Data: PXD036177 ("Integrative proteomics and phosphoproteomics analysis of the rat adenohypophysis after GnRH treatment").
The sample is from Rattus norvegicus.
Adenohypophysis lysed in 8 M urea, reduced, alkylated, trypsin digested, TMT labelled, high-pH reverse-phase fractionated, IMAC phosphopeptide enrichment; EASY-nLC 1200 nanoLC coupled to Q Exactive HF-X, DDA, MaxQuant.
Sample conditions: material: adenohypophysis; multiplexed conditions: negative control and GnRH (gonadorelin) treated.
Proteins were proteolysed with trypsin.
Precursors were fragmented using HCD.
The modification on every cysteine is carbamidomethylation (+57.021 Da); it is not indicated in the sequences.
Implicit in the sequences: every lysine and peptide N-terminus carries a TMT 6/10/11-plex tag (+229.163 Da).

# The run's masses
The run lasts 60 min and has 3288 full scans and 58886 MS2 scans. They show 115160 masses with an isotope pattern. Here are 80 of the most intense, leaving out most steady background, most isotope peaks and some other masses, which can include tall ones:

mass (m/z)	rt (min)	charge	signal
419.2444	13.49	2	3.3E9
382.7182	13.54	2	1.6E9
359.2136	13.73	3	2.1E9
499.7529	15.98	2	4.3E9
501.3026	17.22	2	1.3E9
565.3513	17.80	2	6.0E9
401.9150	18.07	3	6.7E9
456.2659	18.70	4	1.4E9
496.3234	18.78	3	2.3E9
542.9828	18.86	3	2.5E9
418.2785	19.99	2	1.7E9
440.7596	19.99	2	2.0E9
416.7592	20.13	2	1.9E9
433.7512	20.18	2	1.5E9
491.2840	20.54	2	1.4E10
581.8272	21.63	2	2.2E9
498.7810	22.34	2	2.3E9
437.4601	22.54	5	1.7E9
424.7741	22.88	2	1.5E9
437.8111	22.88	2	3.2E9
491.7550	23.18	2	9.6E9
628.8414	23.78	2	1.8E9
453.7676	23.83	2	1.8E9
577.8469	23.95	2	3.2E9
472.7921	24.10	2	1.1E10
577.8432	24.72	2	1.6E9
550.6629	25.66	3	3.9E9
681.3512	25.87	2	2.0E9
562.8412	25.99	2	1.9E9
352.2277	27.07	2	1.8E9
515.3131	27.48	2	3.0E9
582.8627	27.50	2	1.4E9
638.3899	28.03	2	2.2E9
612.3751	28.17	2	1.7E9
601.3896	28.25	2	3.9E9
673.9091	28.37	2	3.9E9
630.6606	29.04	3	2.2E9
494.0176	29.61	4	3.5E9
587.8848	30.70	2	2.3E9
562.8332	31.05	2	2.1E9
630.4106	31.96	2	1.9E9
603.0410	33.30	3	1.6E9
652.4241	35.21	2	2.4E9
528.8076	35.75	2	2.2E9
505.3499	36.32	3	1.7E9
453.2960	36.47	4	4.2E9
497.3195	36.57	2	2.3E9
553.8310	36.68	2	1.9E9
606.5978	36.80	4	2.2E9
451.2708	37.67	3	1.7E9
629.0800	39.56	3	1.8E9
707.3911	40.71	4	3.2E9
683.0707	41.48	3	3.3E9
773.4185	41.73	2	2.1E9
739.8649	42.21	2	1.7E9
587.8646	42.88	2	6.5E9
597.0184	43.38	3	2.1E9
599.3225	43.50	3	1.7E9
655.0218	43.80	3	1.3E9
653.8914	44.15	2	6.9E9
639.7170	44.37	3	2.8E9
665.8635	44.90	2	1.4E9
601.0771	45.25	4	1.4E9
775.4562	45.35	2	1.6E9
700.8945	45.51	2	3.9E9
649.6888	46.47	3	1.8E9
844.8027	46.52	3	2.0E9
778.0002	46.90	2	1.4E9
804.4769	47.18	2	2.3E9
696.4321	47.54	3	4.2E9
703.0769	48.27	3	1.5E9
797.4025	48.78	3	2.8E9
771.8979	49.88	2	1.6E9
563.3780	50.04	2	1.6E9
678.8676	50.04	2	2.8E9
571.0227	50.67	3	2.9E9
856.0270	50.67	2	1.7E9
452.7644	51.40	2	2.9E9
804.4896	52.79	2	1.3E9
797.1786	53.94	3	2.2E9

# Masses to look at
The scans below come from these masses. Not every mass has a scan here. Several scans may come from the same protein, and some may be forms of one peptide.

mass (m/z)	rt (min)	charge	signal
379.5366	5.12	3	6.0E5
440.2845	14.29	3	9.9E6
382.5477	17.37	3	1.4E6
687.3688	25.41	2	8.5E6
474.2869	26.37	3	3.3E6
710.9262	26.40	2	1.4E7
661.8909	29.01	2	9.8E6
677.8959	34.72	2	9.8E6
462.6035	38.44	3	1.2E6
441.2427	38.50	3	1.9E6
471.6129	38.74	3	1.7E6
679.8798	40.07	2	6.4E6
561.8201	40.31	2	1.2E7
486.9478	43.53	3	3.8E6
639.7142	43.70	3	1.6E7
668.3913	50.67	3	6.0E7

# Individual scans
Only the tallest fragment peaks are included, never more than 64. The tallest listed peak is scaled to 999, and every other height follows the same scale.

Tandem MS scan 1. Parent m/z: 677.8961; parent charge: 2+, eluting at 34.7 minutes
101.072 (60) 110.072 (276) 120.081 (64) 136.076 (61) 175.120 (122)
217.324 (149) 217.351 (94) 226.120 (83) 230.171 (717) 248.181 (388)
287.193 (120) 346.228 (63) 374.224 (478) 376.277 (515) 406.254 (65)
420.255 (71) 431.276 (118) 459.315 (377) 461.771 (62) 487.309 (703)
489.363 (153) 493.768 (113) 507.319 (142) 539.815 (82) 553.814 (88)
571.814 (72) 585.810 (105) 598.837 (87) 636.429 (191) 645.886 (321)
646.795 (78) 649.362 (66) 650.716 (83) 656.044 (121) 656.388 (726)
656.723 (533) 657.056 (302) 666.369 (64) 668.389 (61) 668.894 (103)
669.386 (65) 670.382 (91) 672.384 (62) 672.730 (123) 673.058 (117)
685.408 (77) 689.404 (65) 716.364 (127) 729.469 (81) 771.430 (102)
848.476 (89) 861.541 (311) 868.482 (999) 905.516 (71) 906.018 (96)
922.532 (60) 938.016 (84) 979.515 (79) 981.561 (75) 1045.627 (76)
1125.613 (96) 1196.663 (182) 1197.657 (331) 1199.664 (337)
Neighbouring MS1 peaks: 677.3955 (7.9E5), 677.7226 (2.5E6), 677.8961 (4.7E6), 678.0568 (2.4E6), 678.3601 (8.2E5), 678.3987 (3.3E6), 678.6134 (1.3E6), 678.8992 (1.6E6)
Assignments:
- imm(Y), 136.076
- tag ion, 230.171
- b1+, 287.193
- a2+, 346.228
- b2+, 374.224
- y1+, 376.277
- a3+, 459.315
- b3+, 487.309
- y2+, 507.319
- precursor-H2O++, 668.894
- precursor-NH3++, 669.386
- y3+, 670.382
- b5+, 685.408
- y4+, 771.430
- b6+, 848.476
- y5+, 868.482
- b7+, 979.515
- y6+, 981.561
Potential peptides:
- GSIPTYMK (very strong, 99%)

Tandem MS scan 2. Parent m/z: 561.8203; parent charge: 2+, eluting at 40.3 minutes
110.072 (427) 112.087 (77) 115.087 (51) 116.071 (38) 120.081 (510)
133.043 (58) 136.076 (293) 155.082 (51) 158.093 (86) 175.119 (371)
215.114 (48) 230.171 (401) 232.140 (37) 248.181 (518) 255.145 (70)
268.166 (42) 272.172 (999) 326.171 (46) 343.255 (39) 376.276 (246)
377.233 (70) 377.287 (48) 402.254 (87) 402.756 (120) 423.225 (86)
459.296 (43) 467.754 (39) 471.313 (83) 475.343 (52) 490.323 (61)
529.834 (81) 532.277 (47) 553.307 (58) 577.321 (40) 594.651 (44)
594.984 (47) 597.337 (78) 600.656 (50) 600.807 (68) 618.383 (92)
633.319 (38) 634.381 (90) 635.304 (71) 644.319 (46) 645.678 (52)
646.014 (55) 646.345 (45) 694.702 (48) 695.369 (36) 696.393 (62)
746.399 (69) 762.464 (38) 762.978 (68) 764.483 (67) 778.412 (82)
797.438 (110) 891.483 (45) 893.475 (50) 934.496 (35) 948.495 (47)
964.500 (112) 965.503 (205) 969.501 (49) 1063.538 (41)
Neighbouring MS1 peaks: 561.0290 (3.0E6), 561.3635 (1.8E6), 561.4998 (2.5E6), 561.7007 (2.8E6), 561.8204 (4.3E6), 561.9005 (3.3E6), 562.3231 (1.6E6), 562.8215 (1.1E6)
Assignments:
- imm(R-NH3), 112.087
- imm(F), 120.081
- imm(C(cam)), 133.043
- y1-NH3+, 158.093
- y1+, 175.119
- y2-NH3+, 215.114
- tag ion, 230.171
- y2+, 232.140
- b2+, 490.323
- precursor-NH3++, 553.307
- b3+, 618.383
- y5+, 633.319
- y6+, 746.399
- b4+, 778.412
Potential peptides:
- FLQCLGR (very strong, 99%)

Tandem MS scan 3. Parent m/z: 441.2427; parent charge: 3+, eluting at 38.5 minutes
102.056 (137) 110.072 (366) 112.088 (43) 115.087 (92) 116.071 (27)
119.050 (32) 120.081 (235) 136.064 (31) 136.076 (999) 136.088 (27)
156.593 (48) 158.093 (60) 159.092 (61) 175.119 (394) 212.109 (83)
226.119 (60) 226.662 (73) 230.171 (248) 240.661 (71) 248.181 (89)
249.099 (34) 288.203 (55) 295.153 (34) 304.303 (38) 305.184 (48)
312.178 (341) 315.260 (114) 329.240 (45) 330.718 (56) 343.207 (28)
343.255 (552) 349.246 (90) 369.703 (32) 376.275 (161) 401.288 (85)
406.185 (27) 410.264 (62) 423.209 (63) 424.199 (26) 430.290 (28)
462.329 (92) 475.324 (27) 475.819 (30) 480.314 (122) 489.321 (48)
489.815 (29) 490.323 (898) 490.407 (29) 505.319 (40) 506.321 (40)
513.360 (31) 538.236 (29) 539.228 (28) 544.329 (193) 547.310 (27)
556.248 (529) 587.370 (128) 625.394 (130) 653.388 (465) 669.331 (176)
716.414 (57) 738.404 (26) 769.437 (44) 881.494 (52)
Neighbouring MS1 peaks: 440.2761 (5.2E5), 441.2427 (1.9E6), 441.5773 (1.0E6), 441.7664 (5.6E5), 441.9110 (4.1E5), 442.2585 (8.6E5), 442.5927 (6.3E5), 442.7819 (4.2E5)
Assignments:
- imm(E), 102.056
- imm(H), 110.072
- imm(R-NH3), 112.088
- imm(F), 120.081
- imm(Y), 136.076
- y2++, 156.593
- y1-NH3+, 158.093
- y1+, 175.119
- y3-H2O++, 212.109
- tag ion, 230.171
- y2-NH3+, 295.153
- y2+, 312.178
- a1+, 315.260
- b1+, 343.255
- y3-H2O+, 423.209
- a2+, 462.329
- b2+, 490.323
- y4-H2O+, 538.236
- y4+, 556.248
- a3+, 625.394
- b3+, 653.388
- y5+, 669.331
- b5+, 881.494
Potential peptides:
- LFYLDEHR (very strong, 99%)

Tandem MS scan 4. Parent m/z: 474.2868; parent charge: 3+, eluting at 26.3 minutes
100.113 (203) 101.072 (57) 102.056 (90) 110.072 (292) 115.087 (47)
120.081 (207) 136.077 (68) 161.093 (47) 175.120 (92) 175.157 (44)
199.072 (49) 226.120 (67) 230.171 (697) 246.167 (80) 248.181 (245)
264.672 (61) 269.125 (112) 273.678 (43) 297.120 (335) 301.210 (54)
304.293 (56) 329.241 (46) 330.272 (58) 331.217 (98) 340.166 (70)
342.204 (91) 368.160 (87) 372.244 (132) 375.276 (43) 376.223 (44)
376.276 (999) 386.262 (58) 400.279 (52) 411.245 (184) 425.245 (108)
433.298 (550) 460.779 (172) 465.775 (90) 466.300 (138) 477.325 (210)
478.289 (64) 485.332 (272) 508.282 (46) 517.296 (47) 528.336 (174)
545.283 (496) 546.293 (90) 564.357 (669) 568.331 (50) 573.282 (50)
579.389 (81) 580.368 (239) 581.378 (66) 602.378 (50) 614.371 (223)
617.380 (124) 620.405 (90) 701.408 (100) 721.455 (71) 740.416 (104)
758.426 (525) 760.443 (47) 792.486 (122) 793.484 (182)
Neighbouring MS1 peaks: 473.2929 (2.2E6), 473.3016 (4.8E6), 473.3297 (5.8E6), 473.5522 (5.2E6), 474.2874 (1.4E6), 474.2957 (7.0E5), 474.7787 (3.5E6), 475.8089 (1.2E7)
Assignments:
- imm(E), 102.056
- tag ion, 230.171
- y3-H2O++, 273.678
- b1+, 301.210
- b2+, 372.244
- y1+, 376.276
- y2+, 477.325
- b3+, 485.332
- y3+, 564.357
- b4+, 614.371
- b5+, 701.408
- b6-H2O+, 740.416
- b6+, 758.426
Potential peptides:
- AALESGVSTK (very strong, 99%)

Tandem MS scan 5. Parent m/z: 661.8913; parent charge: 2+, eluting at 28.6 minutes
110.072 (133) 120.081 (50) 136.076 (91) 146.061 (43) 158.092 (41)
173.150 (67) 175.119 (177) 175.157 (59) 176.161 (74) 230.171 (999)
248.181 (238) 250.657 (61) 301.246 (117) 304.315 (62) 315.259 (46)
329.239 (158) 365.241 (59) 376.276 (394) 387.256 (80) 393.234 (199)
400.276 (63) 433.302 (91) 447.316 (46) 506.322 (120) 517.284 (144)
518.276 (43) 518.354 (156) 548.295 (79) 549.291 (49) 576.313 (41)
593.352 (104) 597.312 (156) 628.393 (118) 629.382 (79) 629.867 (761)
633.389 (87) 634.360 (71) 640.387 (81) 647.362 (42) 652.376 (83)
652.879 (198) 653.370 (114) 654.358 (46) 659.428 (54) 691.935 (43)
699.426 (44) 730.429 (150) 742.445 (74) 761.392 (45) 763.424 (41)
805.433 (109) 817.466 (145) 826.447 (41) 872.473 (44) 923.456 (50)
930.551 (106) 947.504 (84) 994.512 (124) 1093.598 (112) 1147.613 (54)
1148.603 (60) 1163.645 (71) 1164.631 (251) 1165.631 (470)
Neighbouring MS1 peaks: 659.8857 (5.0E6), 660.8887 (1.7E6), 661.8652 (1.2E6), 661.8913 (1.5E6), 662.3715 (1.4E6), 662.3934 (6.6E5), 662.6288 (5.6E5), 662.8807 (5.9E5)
Assignments:
- imm(Y), 136.076
- tag ion, 230.171
- a1+, 365.241
- y1+, 376.276
- b1+, 393.234
- y2+, 447.316
- b2+, 506.322
- y3+, 518.354
- b3+, 593.352
- y4+, 633.389
- precursor-H2O++, 652.879
- precursor-NH3++, 653.370
- y5+, 730.429
- b5+, 805.433
- y6+, 817.466
- y7+, 930.551
- b7+, 947.504
Potential peptides:
- YISPDAAK (very strong, 99%)

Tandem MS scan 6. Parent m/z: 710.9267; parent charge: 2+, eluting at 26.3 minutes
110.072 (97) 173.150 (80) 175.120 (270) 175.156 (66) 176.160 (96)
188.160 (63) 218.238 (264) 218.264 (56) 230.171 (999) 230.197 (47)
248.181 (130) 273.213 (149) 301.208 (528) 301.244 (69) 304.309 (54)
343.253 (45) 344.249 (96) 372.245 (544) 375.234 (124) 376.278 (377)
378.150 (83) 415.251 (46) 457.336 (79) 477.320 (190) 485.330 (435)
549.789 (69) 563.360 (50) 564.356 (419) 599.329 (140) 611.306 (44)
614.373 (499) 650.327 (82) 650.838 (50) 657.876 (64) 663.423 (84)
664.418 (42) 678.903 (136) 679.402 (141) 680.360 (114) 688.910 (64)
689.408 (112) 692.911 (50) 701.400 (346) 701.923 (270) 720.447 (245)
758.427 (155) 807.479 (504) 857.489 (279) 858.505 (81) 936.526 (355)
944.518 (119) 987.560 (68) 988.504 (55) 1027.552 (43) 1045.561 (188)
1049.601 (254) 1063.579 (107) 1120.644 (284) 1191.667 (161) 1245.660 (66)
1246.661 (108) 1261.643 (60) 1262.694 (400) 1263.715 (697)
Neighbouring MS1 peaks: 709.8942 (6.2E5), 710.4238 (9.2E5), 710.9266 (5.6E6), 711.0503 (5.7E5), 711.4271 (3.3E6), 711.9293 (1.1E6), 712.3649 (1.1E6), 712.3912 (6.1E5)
The same neutral mass as scan 4, at another charge and at about the same time. Recurring here: scan 4's b2+, b3+, b4+, b5+, b6+, y1+, y2+ and y3+.
Assignments:
- tag ion, 230.171
- a1+, 273.213
- b1+, 301.208
- a2+, 344.249
- b2+, 372.245
- y1+, 376.278
- a3+, 457.336
- y2+, 477.320
- b3+, 485.330
- y3+, 564.356
- b4+, 614.373
- y4+, 663.423
- b5+, 701.400
- precursor-H2O++, 701.923
- y5+, 720.447
- b6+, 758.427
- y6+, 807.479
- b7+, 857.489
- y7+, 936.526
- b8+, 944.518
- b9-H2O+, 1027.552
- b9+, 1045.561
- y8+, 1049.601
- y9+, 1120.644
Potential peptides:
- AALESGVSTK (very strong, 99%)

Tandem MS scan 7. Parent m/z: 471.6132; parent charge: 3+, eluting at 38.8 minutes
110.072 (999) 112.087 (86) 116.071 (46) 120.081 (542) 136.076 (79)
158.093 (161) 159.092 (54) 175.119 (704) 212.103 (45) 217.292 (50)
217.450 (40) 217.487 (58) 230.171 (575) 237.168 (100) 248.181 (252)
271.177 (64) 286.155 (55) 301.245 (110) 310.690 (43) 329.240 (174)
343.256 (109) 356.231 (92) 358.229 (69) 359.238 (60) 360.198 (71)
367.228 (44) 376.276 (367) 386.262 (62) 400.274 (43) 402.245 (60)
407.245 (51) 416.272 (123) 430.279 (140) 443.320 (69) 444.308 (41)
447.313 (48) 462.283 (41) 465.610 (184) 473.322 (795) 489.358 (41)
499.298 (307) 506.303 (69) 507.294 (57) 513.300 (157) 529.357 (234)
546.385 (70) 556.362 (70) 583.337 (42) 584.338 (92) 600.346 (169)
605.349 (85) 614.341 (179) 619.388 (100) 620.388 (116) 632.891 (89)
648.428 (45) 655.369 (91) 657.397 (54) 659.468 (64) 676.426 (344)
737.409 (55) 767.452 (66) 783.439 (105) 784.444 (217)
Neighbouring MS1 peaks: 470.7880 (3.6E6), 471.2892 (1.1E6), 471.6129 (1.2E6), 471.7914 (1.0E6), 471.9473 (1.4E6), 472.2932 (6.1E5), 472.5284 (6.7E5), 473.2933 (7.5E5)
Assignments:
- imm(H), 110.072
- imm(R-NH3), 112.087
- imm(F), 120.081
- y1-NH3+, 158.093
- y1+, 175.119
- internal-PN, 212.103
- tag ion, 230.171
- y2-NH3+, 271.177
- a1+, 301.245
- b1+, 329.240
- y6-H2O++, 360.198
- y3+, 402.245
- b5++, 407.245
- b2+, 416.272
- precursor-H2O+++, 465.610
- y4+, 499.298
- b7++, 506.303
- b3+, 529.357
- y5+, 600.346
- a4+, 648.428
- b4+, 676.426
- y6+, 737.409
Potential peptides:
- VSLFHTPNLR (very strong, 99%)

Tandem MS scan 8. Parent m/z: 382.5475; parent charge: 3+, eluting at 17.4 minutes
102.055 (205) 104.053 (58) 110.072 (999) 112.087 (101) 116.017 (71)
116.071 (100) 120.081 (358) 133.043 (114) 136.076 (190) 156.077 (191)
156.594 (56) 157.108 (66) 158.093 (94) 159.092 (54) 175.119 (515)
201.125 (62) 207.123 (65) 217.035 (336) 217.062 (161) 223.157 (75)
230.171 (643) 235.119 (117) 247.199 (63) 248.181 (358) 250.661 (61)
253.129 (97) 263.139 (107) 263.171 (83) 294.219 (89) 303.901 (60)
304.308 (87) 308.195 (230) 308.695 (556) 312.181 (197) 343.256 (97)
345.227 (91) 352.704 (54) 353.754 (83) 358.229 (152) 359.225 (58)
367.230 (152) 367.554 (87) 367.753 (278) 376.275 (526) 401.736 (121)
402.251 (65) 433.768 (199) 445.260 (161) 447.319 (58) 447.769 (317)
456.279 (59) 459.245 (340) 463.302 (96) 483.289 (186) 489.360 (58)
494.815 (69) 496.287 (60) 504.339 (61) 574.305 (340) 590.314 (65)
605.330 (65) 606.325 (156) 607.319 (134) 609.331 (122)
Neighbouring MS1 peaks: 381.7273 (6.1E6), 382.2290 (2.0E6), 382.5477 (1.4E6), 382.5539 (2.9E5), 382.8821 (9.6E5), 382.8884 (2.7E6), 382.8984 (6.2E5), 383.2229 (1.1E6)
Assignments:
- imm(E), 102.055
- imm(H), 110.072
- imm(R-NH3), 112.087
- imm(F), 120.081
- y2++, 156.594
- y1-H2O+, 157.108
- y1-NH3+, 158.093
- y1+, 175.119
- tag ion, 230.171
- y2+, 312.181
- b1+, 358.229
- b2+, 445.260
- y3+, 459.245
- b3+, 574.305
Potential peptides:
- QSEIFHR (strong, 95%)

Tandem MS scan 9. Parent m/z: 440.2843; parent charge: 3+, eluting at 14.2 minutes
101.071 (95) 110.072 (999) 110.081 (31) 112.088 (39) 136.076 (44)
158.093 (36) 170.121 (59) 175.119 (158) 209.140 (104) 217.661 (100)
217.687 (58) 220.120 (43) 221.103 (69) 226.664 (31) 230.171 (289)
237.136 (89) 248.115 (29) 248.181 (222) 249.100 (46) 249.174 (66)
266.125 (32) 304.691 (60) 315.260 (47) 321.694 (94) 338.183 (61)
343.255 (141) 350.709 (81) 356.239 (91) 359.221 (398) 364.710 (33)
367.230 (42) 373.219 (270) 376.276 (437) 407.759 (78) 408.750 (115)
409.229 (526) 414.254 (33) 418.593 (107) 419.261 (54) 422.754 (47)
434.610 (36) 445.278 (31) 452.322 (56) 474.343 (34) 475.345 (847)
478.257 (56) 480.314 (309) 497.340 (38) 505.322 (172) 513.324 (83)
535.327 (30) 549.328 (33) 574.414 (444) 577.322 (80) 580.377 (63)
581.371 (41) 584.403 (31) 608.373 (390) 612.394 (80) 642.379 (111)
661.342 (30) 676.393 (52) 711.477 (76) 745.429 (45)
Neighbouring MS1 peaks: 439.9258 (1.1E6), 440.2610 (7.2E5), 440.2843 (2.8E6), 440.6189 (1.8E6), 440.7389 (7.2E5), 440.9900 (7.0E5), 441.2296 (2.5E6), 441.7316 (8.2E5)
Assignments:
- imm(Q), 101.071
- imm(H), 110.072
- internal-HV-CO, 209.140
- tag ion, 230.171
- internal-HV, 237.136
- internal-HQ, 266.125
- b3++, 304.691
- a1+, 315.260
- b1+, 343.255
- y4++, 356.239
- b4-NH3++, 364.710
- b4++, 373.219
- y1+, 376.276
- b5++, 422.754
- precursor-NH3+++, 434.610
- a2+, 452.322
- y2+, 475.345
- b2+, 480.314
- y3+, 574.414
- a3+, 580.377
- b3+, 608.373
- y4+, 711.477
- b4+, 745.429
Potential peptides:
- LHQHVVK (very strong, 99%)

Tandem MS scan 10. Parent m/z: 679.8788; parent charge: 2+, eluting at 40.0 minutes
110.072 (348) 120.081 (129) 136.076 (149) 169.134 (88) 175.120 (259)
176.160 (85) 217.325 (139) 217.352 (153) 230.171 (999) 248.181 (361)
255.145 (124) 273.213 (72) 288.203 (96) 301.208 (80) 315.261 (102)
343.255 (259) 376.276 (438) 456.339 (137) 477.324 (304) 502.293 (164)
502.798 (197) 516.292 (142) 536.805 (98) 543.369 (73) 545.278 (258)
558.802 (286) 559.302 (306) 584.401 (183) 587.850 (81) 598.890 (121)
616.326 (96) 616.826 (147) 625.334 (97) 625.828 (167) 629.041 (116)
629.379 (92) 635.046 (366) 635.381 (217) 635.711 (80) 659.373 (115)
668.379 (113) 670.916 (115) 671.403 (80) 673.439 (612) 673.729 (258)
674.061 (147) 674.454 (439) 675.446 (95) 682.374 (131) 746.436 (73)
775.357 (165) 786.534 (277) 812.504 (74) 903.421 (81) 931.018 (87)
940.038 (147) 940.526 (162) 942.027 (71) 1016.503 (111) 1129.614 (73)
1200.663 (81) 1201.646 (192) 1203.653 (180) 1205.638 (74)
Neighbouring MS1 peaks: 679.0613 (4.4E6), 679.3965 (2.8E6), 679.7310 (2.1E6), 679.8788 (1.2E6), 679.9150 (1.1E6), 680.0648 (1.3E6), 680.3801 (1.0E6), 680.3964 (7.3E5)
Assignments:
- y1+, 175.120
- tag ion, 230.171
- y2-NH3+, 255.145
- a1+, 315.261
- b1+, 343.255
- b2+, 456.339
- b3+, 584.401
- y7+, 775.357
- b5+, 812.504
- y8+, 903.421
- y9+, 1016.503
Potential peptides:
- LIQPMGMSPR (strong, 90%)

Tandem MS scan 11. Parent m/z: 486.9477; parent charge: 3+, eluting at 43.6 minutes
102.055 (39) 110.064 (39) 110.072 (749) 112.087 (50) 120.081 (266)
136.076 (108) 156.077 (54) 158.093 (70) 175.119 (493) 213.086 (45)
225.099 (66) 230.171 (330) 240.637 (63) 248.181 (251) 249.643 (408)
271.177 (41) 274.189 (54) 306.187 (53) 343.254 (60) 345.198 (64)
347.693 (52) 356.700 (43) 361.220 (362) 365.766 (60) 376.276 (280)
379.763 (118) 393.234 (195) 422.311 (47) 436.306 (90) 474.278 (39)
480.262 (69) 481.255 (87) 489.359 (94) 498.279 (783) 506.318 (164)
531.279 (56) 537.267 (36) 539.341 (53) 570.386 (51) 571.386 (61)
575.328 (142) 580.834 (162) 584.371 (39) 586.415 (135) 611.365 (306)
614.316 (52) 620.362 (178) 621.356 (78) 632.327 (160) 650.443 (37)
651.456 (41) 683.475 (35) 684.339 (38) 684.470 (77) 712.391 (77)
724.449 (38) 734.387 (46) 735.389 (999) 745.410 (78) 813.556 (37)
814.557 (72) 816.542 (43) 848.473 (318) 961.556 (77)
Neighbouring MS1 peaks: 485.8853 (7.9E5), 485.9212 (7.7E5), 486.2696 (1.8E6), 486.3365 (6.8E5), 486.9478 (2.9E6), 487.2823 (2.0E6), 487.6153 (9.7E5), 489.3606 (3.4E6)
Assignments:
- imm(H), 110.072
- imm(R-NH3), 112.087
- imm(Y), 136.076
- y1-NH3+, 158.093
- y1+, 175.119
- internal-HS, 225.099
- tag ion, 230.171
- y4-H2O++, 240.637
- y4++, 249.643
- y2+, 274.189
- y5++, 306.187
- y3+, 361.220
- b1+, 393.234
- y4-NH3+, 481.255
- y4+, 498.279
- b2+, 506.318
- y5+, 611.365
- b3+, 620.362
- y6+, 724.449
- b4+, 735.389
- b5+, 848.473
- b6+, 961.556
Potential peptides:
- YLNDLIHSVR (very strong, 99%)

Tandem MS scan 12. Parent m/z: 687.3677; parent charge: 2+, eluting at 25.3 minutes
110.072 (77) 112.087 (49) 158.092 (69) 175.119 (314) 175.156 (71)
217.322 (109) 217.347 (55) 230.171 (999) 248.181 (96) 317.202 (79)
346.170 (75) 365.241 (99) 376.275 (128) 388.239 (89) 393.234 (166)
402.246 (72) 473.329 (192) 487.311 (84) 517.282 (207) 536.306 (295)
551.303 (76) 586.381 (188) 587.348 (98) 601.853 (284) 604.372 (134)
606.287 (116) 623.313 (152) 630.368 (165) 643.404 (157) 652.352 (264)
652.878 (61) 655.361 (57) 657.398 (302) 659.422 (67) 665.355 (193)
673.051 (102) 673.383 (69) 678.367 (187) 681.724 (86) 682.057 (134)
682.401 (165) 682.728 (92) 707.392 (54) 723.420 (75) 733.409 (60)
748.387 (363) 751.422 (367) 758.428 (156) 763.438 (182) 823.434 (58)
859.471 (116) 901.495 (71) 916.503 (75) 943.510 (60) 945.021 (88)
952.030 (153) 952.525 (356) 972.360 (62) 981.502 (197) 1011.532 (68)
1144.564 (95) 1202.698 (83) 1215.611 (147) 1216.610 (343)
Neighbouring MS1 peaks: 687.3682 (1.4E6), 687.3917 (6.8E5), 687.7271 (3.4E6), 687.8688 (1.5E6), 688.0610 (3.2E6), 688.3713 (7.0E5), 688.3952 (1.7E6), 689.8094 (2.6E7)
Assignments:
- imm(R-NH3), 112.087
- y1-NH3+, 158.092
- y1+, 175.119
- tag ion, 230.171
- y3-NH3+, 346.170
- a1+, 365.241
- b1+, 393.234
- b3+, 551.303
- y5-NH3+, 606.287
- y5+, 623.313
- b4+, 652.352
- precursor-H2O++, 678.367
- a5+, 723.420
- b5-H2O+, 733.409
- b5+, 751.422
- y7+, 823.434
- y9+, 981.502
- b7+, 1011.532
Potential peptides:
- YGTTVPYTSR (very strong, 99%)
Probably mixed in: SAEIQTPKPDCK (3+), giving y1+ 376.275, b2+ 388.239, b3+ 517.282, y2+ 536.306, b4+ 630.368, y4+ 748.387, b5+ 758.428, b6+ 859.471, y6+ 1202.698

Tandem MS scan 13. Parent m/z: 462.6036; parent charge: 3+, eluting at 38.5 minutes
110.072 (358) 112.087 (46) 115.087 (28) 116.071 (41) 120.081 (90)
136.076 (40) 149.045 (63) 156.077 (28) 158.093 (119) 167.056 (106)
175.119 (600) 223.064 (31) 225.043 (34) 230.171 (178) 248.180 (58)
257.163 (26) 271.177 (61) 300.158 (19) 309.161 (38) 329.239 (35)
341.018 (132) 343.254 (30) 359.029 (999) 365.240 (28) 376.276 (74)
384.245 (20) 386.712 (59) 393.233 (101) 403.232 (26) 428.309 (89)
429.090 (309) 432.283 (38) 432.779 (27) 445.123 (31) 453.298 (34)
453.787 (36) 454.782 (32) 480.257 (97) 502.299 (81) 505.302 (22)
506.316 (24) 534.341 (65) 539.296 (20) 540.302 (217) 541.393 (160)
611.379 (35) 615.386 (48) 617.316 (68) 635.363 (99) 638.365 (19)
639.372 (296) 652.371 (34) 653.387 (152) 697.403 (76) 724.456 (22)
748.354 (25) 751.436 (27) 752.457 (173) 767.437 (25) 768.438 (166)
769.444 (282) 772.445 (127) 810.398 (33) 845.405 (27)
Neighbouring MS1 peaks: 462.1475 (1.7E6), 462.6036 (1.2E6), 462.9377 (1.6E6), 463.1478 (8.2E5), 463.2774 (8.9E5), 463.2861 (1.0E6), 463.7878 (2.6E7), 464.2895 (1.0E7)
Assignments:
- imm(H), 110.072
- imm(R-NH3), 112.087
- imm(F), 120.081
- y1-NH3+, 158.093
- y1+, 175.119
- tag ion, 230.171
- y5-H2O++, 300.158
- y5++, 309.161
- b1+, 329.239
- b2+, 428.309
- y4+, 480.257
- b3+, 541.393
- y5+, 617.316
- y6+, 748.354
- y7+, 845.405
Potential peptides:
- VVLPMHSFAR (very strong, 99%)
Probably mixed in: YLEHLVIDR (3+), giving y3+ 403.232, y4+ 502.299, b2+ 506.316, y5+ 615.386, b3+ 635.363

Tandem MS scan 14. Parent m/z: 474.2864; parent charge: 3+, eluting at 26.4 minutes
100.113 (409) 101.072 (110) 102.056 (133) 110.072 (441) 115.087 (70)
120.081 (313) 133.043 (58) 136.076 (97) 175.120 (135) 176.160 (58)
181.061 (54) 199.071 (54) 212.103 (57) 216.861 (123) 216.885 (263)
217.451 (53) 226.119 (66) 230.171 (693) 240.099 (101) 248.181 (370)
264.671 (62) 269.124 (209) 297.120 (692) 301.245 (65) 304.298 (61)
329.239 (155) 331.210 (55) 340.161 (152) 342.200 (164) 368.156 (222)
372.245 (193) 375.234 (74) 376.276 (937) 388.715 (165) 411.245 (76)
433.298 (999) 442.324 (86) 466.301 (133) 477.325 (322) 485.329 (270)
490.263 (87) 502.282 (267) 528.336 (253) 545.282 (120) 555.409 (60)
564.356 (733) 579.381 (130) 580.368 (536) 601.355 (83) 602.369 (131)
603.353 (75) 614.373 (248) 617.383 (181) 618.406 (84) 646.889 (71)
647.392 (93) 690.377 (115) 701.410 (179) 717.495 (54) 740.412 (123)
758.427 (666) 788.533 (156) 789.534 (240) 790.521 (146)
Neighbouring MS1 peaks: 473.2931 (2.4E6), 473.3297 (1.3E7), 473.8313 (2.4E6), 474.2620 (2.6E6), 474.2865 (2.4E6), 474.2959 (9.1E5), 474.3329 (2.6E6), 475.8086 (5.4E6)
Same precursor as scan 4 and at about the same time. The peaks in common include that scan's b2+, b3+, b4+, b5+, b6+, y1+, y2+ and y3+.
Assignments:
- imm(E), 102.056
- tag ion, 230.171
- b2+, 372.245
- y1+, 376.276
- y2+, 477.325
- b3+, 485.329
- y3+, 564.356
- b4+, 614.373
- b5+, 701.410
- b6-H2O+, 740.412
- b6+, 758.427
Potential peptides:
- AALESGVSTK (very strong, 99%)

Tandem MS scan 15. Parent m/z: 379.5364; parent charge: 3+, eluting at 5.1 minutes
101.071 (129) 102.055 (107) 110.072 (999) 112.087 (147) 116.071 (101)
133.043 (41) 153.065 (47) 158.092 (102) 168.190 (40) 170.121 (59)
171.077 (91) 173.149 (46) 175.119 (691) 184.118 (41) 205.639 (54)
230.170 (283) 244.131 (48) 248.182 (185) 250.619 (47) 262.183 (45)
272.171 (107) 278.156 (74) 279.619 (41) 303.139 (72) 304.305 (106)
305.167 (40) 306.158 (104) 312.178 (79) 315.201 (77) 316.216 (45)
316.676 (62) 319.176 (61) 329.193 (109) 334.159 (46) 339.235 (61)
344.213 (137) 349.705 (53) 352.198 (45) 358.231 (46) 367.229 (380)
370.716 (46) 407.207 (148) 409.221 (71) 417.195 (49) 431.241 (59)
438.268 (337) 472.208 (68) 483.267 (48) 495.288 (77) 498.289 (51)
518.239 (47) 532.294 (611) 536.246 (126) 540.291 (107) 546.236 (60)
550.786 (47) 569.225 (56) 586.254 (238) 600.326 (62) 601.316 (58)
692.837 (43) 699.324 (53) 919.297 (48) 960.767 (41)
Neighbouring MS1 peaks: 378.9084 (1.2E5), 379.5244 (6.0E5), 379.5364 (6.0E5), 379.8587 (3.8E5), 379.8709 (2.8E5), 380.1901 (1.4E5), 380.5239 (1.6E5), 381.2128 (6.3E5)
Assignments:
- imm(H), 110.072
- imm(R-NH3), 112.087
- imm(C(cam)), 133.043
- y1-NH3+, 158.092
- y1+, 175.119
- b1++, 184.118
- tag ion, 230.170
- y2+, 312.178
- a1+, 339.235
- b1+, 367.229
- b2+, 438.268
- y3+, 472.208
- y4-NH3+, 569.225
- y4+, 586.254
Potential peptides:
- HALNCHR (very strong, 99%)

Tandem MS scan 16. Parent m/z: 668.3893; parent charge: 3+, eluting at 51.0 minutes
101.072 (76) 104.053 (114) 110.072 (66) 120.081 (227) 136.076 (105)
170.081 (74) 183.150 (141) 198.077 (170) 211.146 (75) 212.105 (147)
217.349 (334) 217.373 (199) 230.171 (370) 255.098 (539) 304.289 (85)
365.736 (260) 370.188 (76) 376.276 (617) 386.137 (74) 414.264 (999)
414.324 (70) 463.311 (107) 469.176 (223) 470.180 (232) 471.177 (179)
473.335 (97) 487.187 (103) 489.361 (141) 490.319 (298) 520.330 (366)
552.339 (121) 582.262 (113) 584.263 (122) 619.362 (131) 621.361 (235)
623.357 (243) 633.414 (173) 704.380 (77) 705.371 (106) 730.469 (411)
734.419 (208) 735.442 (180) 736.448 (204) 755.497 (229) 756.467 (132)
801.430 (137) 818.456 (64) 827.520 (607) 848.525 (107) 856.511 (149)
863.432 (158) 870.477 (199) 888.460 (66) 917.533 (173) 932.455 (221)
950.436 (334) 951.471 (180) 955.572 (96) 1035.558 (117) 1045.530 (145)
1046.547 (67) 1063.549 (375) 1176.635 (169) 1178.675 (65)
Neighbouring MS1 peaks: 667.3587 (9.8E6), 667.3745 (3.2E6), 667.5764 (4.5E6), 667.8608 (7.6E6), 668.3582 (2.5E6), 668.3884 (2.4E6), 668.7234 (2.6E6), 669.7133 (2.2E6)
Assignments:
- imm(F), 120.081
- internal-LP-CO, 183.150
- internal-LP, 211.146
- tag ion, 230.171
- y5++, 365.736
- y1+, 376.276
- y6++, 414.264
- y2+, 463.311
- b2+, 490.319
- y3+, 520.330
- b3+, 619.362
- y4+, 633.414
- y5+, 730.469
- y6+, 827.520
- b5+, 863.432
- b6-H2O+, 932.455
- a7+, 1035.558
- b7-H2O+, 1045.530
- b7+, 1063.549
- b8+, 1176.635
Potential peptides:
- FLEDESLLPPLGSK (very strong, 99%)

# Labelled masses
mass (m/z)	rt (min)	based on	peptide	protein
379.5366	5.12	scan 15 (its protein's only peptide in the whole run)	HALNCHR	Pbx2 (rests on one peptide)
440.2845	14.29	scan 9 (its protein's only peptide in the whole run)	LHQHVVK	Pip4p2 (rests on one peptide)
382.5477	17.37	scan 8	QSEIFHR	Plch1
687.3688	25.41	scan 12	YGTTVPYTSR	Mpp2
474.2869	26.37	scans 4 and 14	AALESGVSTK	Mpp2
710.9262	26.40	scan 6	AALESGVSTK	Mpp2
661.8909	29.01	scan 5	YISPDAAK	Akap10
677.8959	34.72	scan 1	GSIPTYMK	Stk38l
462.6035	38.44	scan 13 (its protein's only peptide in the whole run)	VVLPMHSFAR	Trappc10 (rests on one peptide)
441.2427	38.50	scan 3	LFYLDEHR	Plch1
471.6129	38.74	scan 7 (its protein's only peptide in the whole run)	VSLFHTPNLR	Pgs1 (rests on one peptide)
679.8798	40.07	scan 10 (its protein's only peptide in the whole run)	LIQPMGMSPR	Ric8a (rests on one peptide)
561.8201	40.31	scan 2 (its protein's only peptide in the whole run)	FLQCLGR	Chm (rests on one peptide)
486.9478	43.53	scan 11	YLNDLIHSVR	Akap10
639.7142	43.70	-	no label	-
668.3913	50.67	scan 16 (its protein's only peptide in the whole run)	FLEDESLLPPLGSK	Pld2 (rests on one peptide)

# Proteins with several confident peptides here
- Scans 3 and 8: 2 peptides of Phosphoinositide phospholipase C (Plch1, A0A096MJ91). These scans cover residues 41-48 and 77-83 of its 1670 residues.
- Scans 4, 6, 12 and 14: 2 peptides of MAGUK p55 subfamily member 2 (Mpp2, D3ZAA9). These scans cover residues 378-387 and 482-491 of its 552 residues.
- Scans 5 and 11: 2 peptides of A-kinase anchor protein 10, mitochondrial (Akap10, A0A8I6ABZ8). These scans cover residues 307-314 and 506-515 of its 676 residues.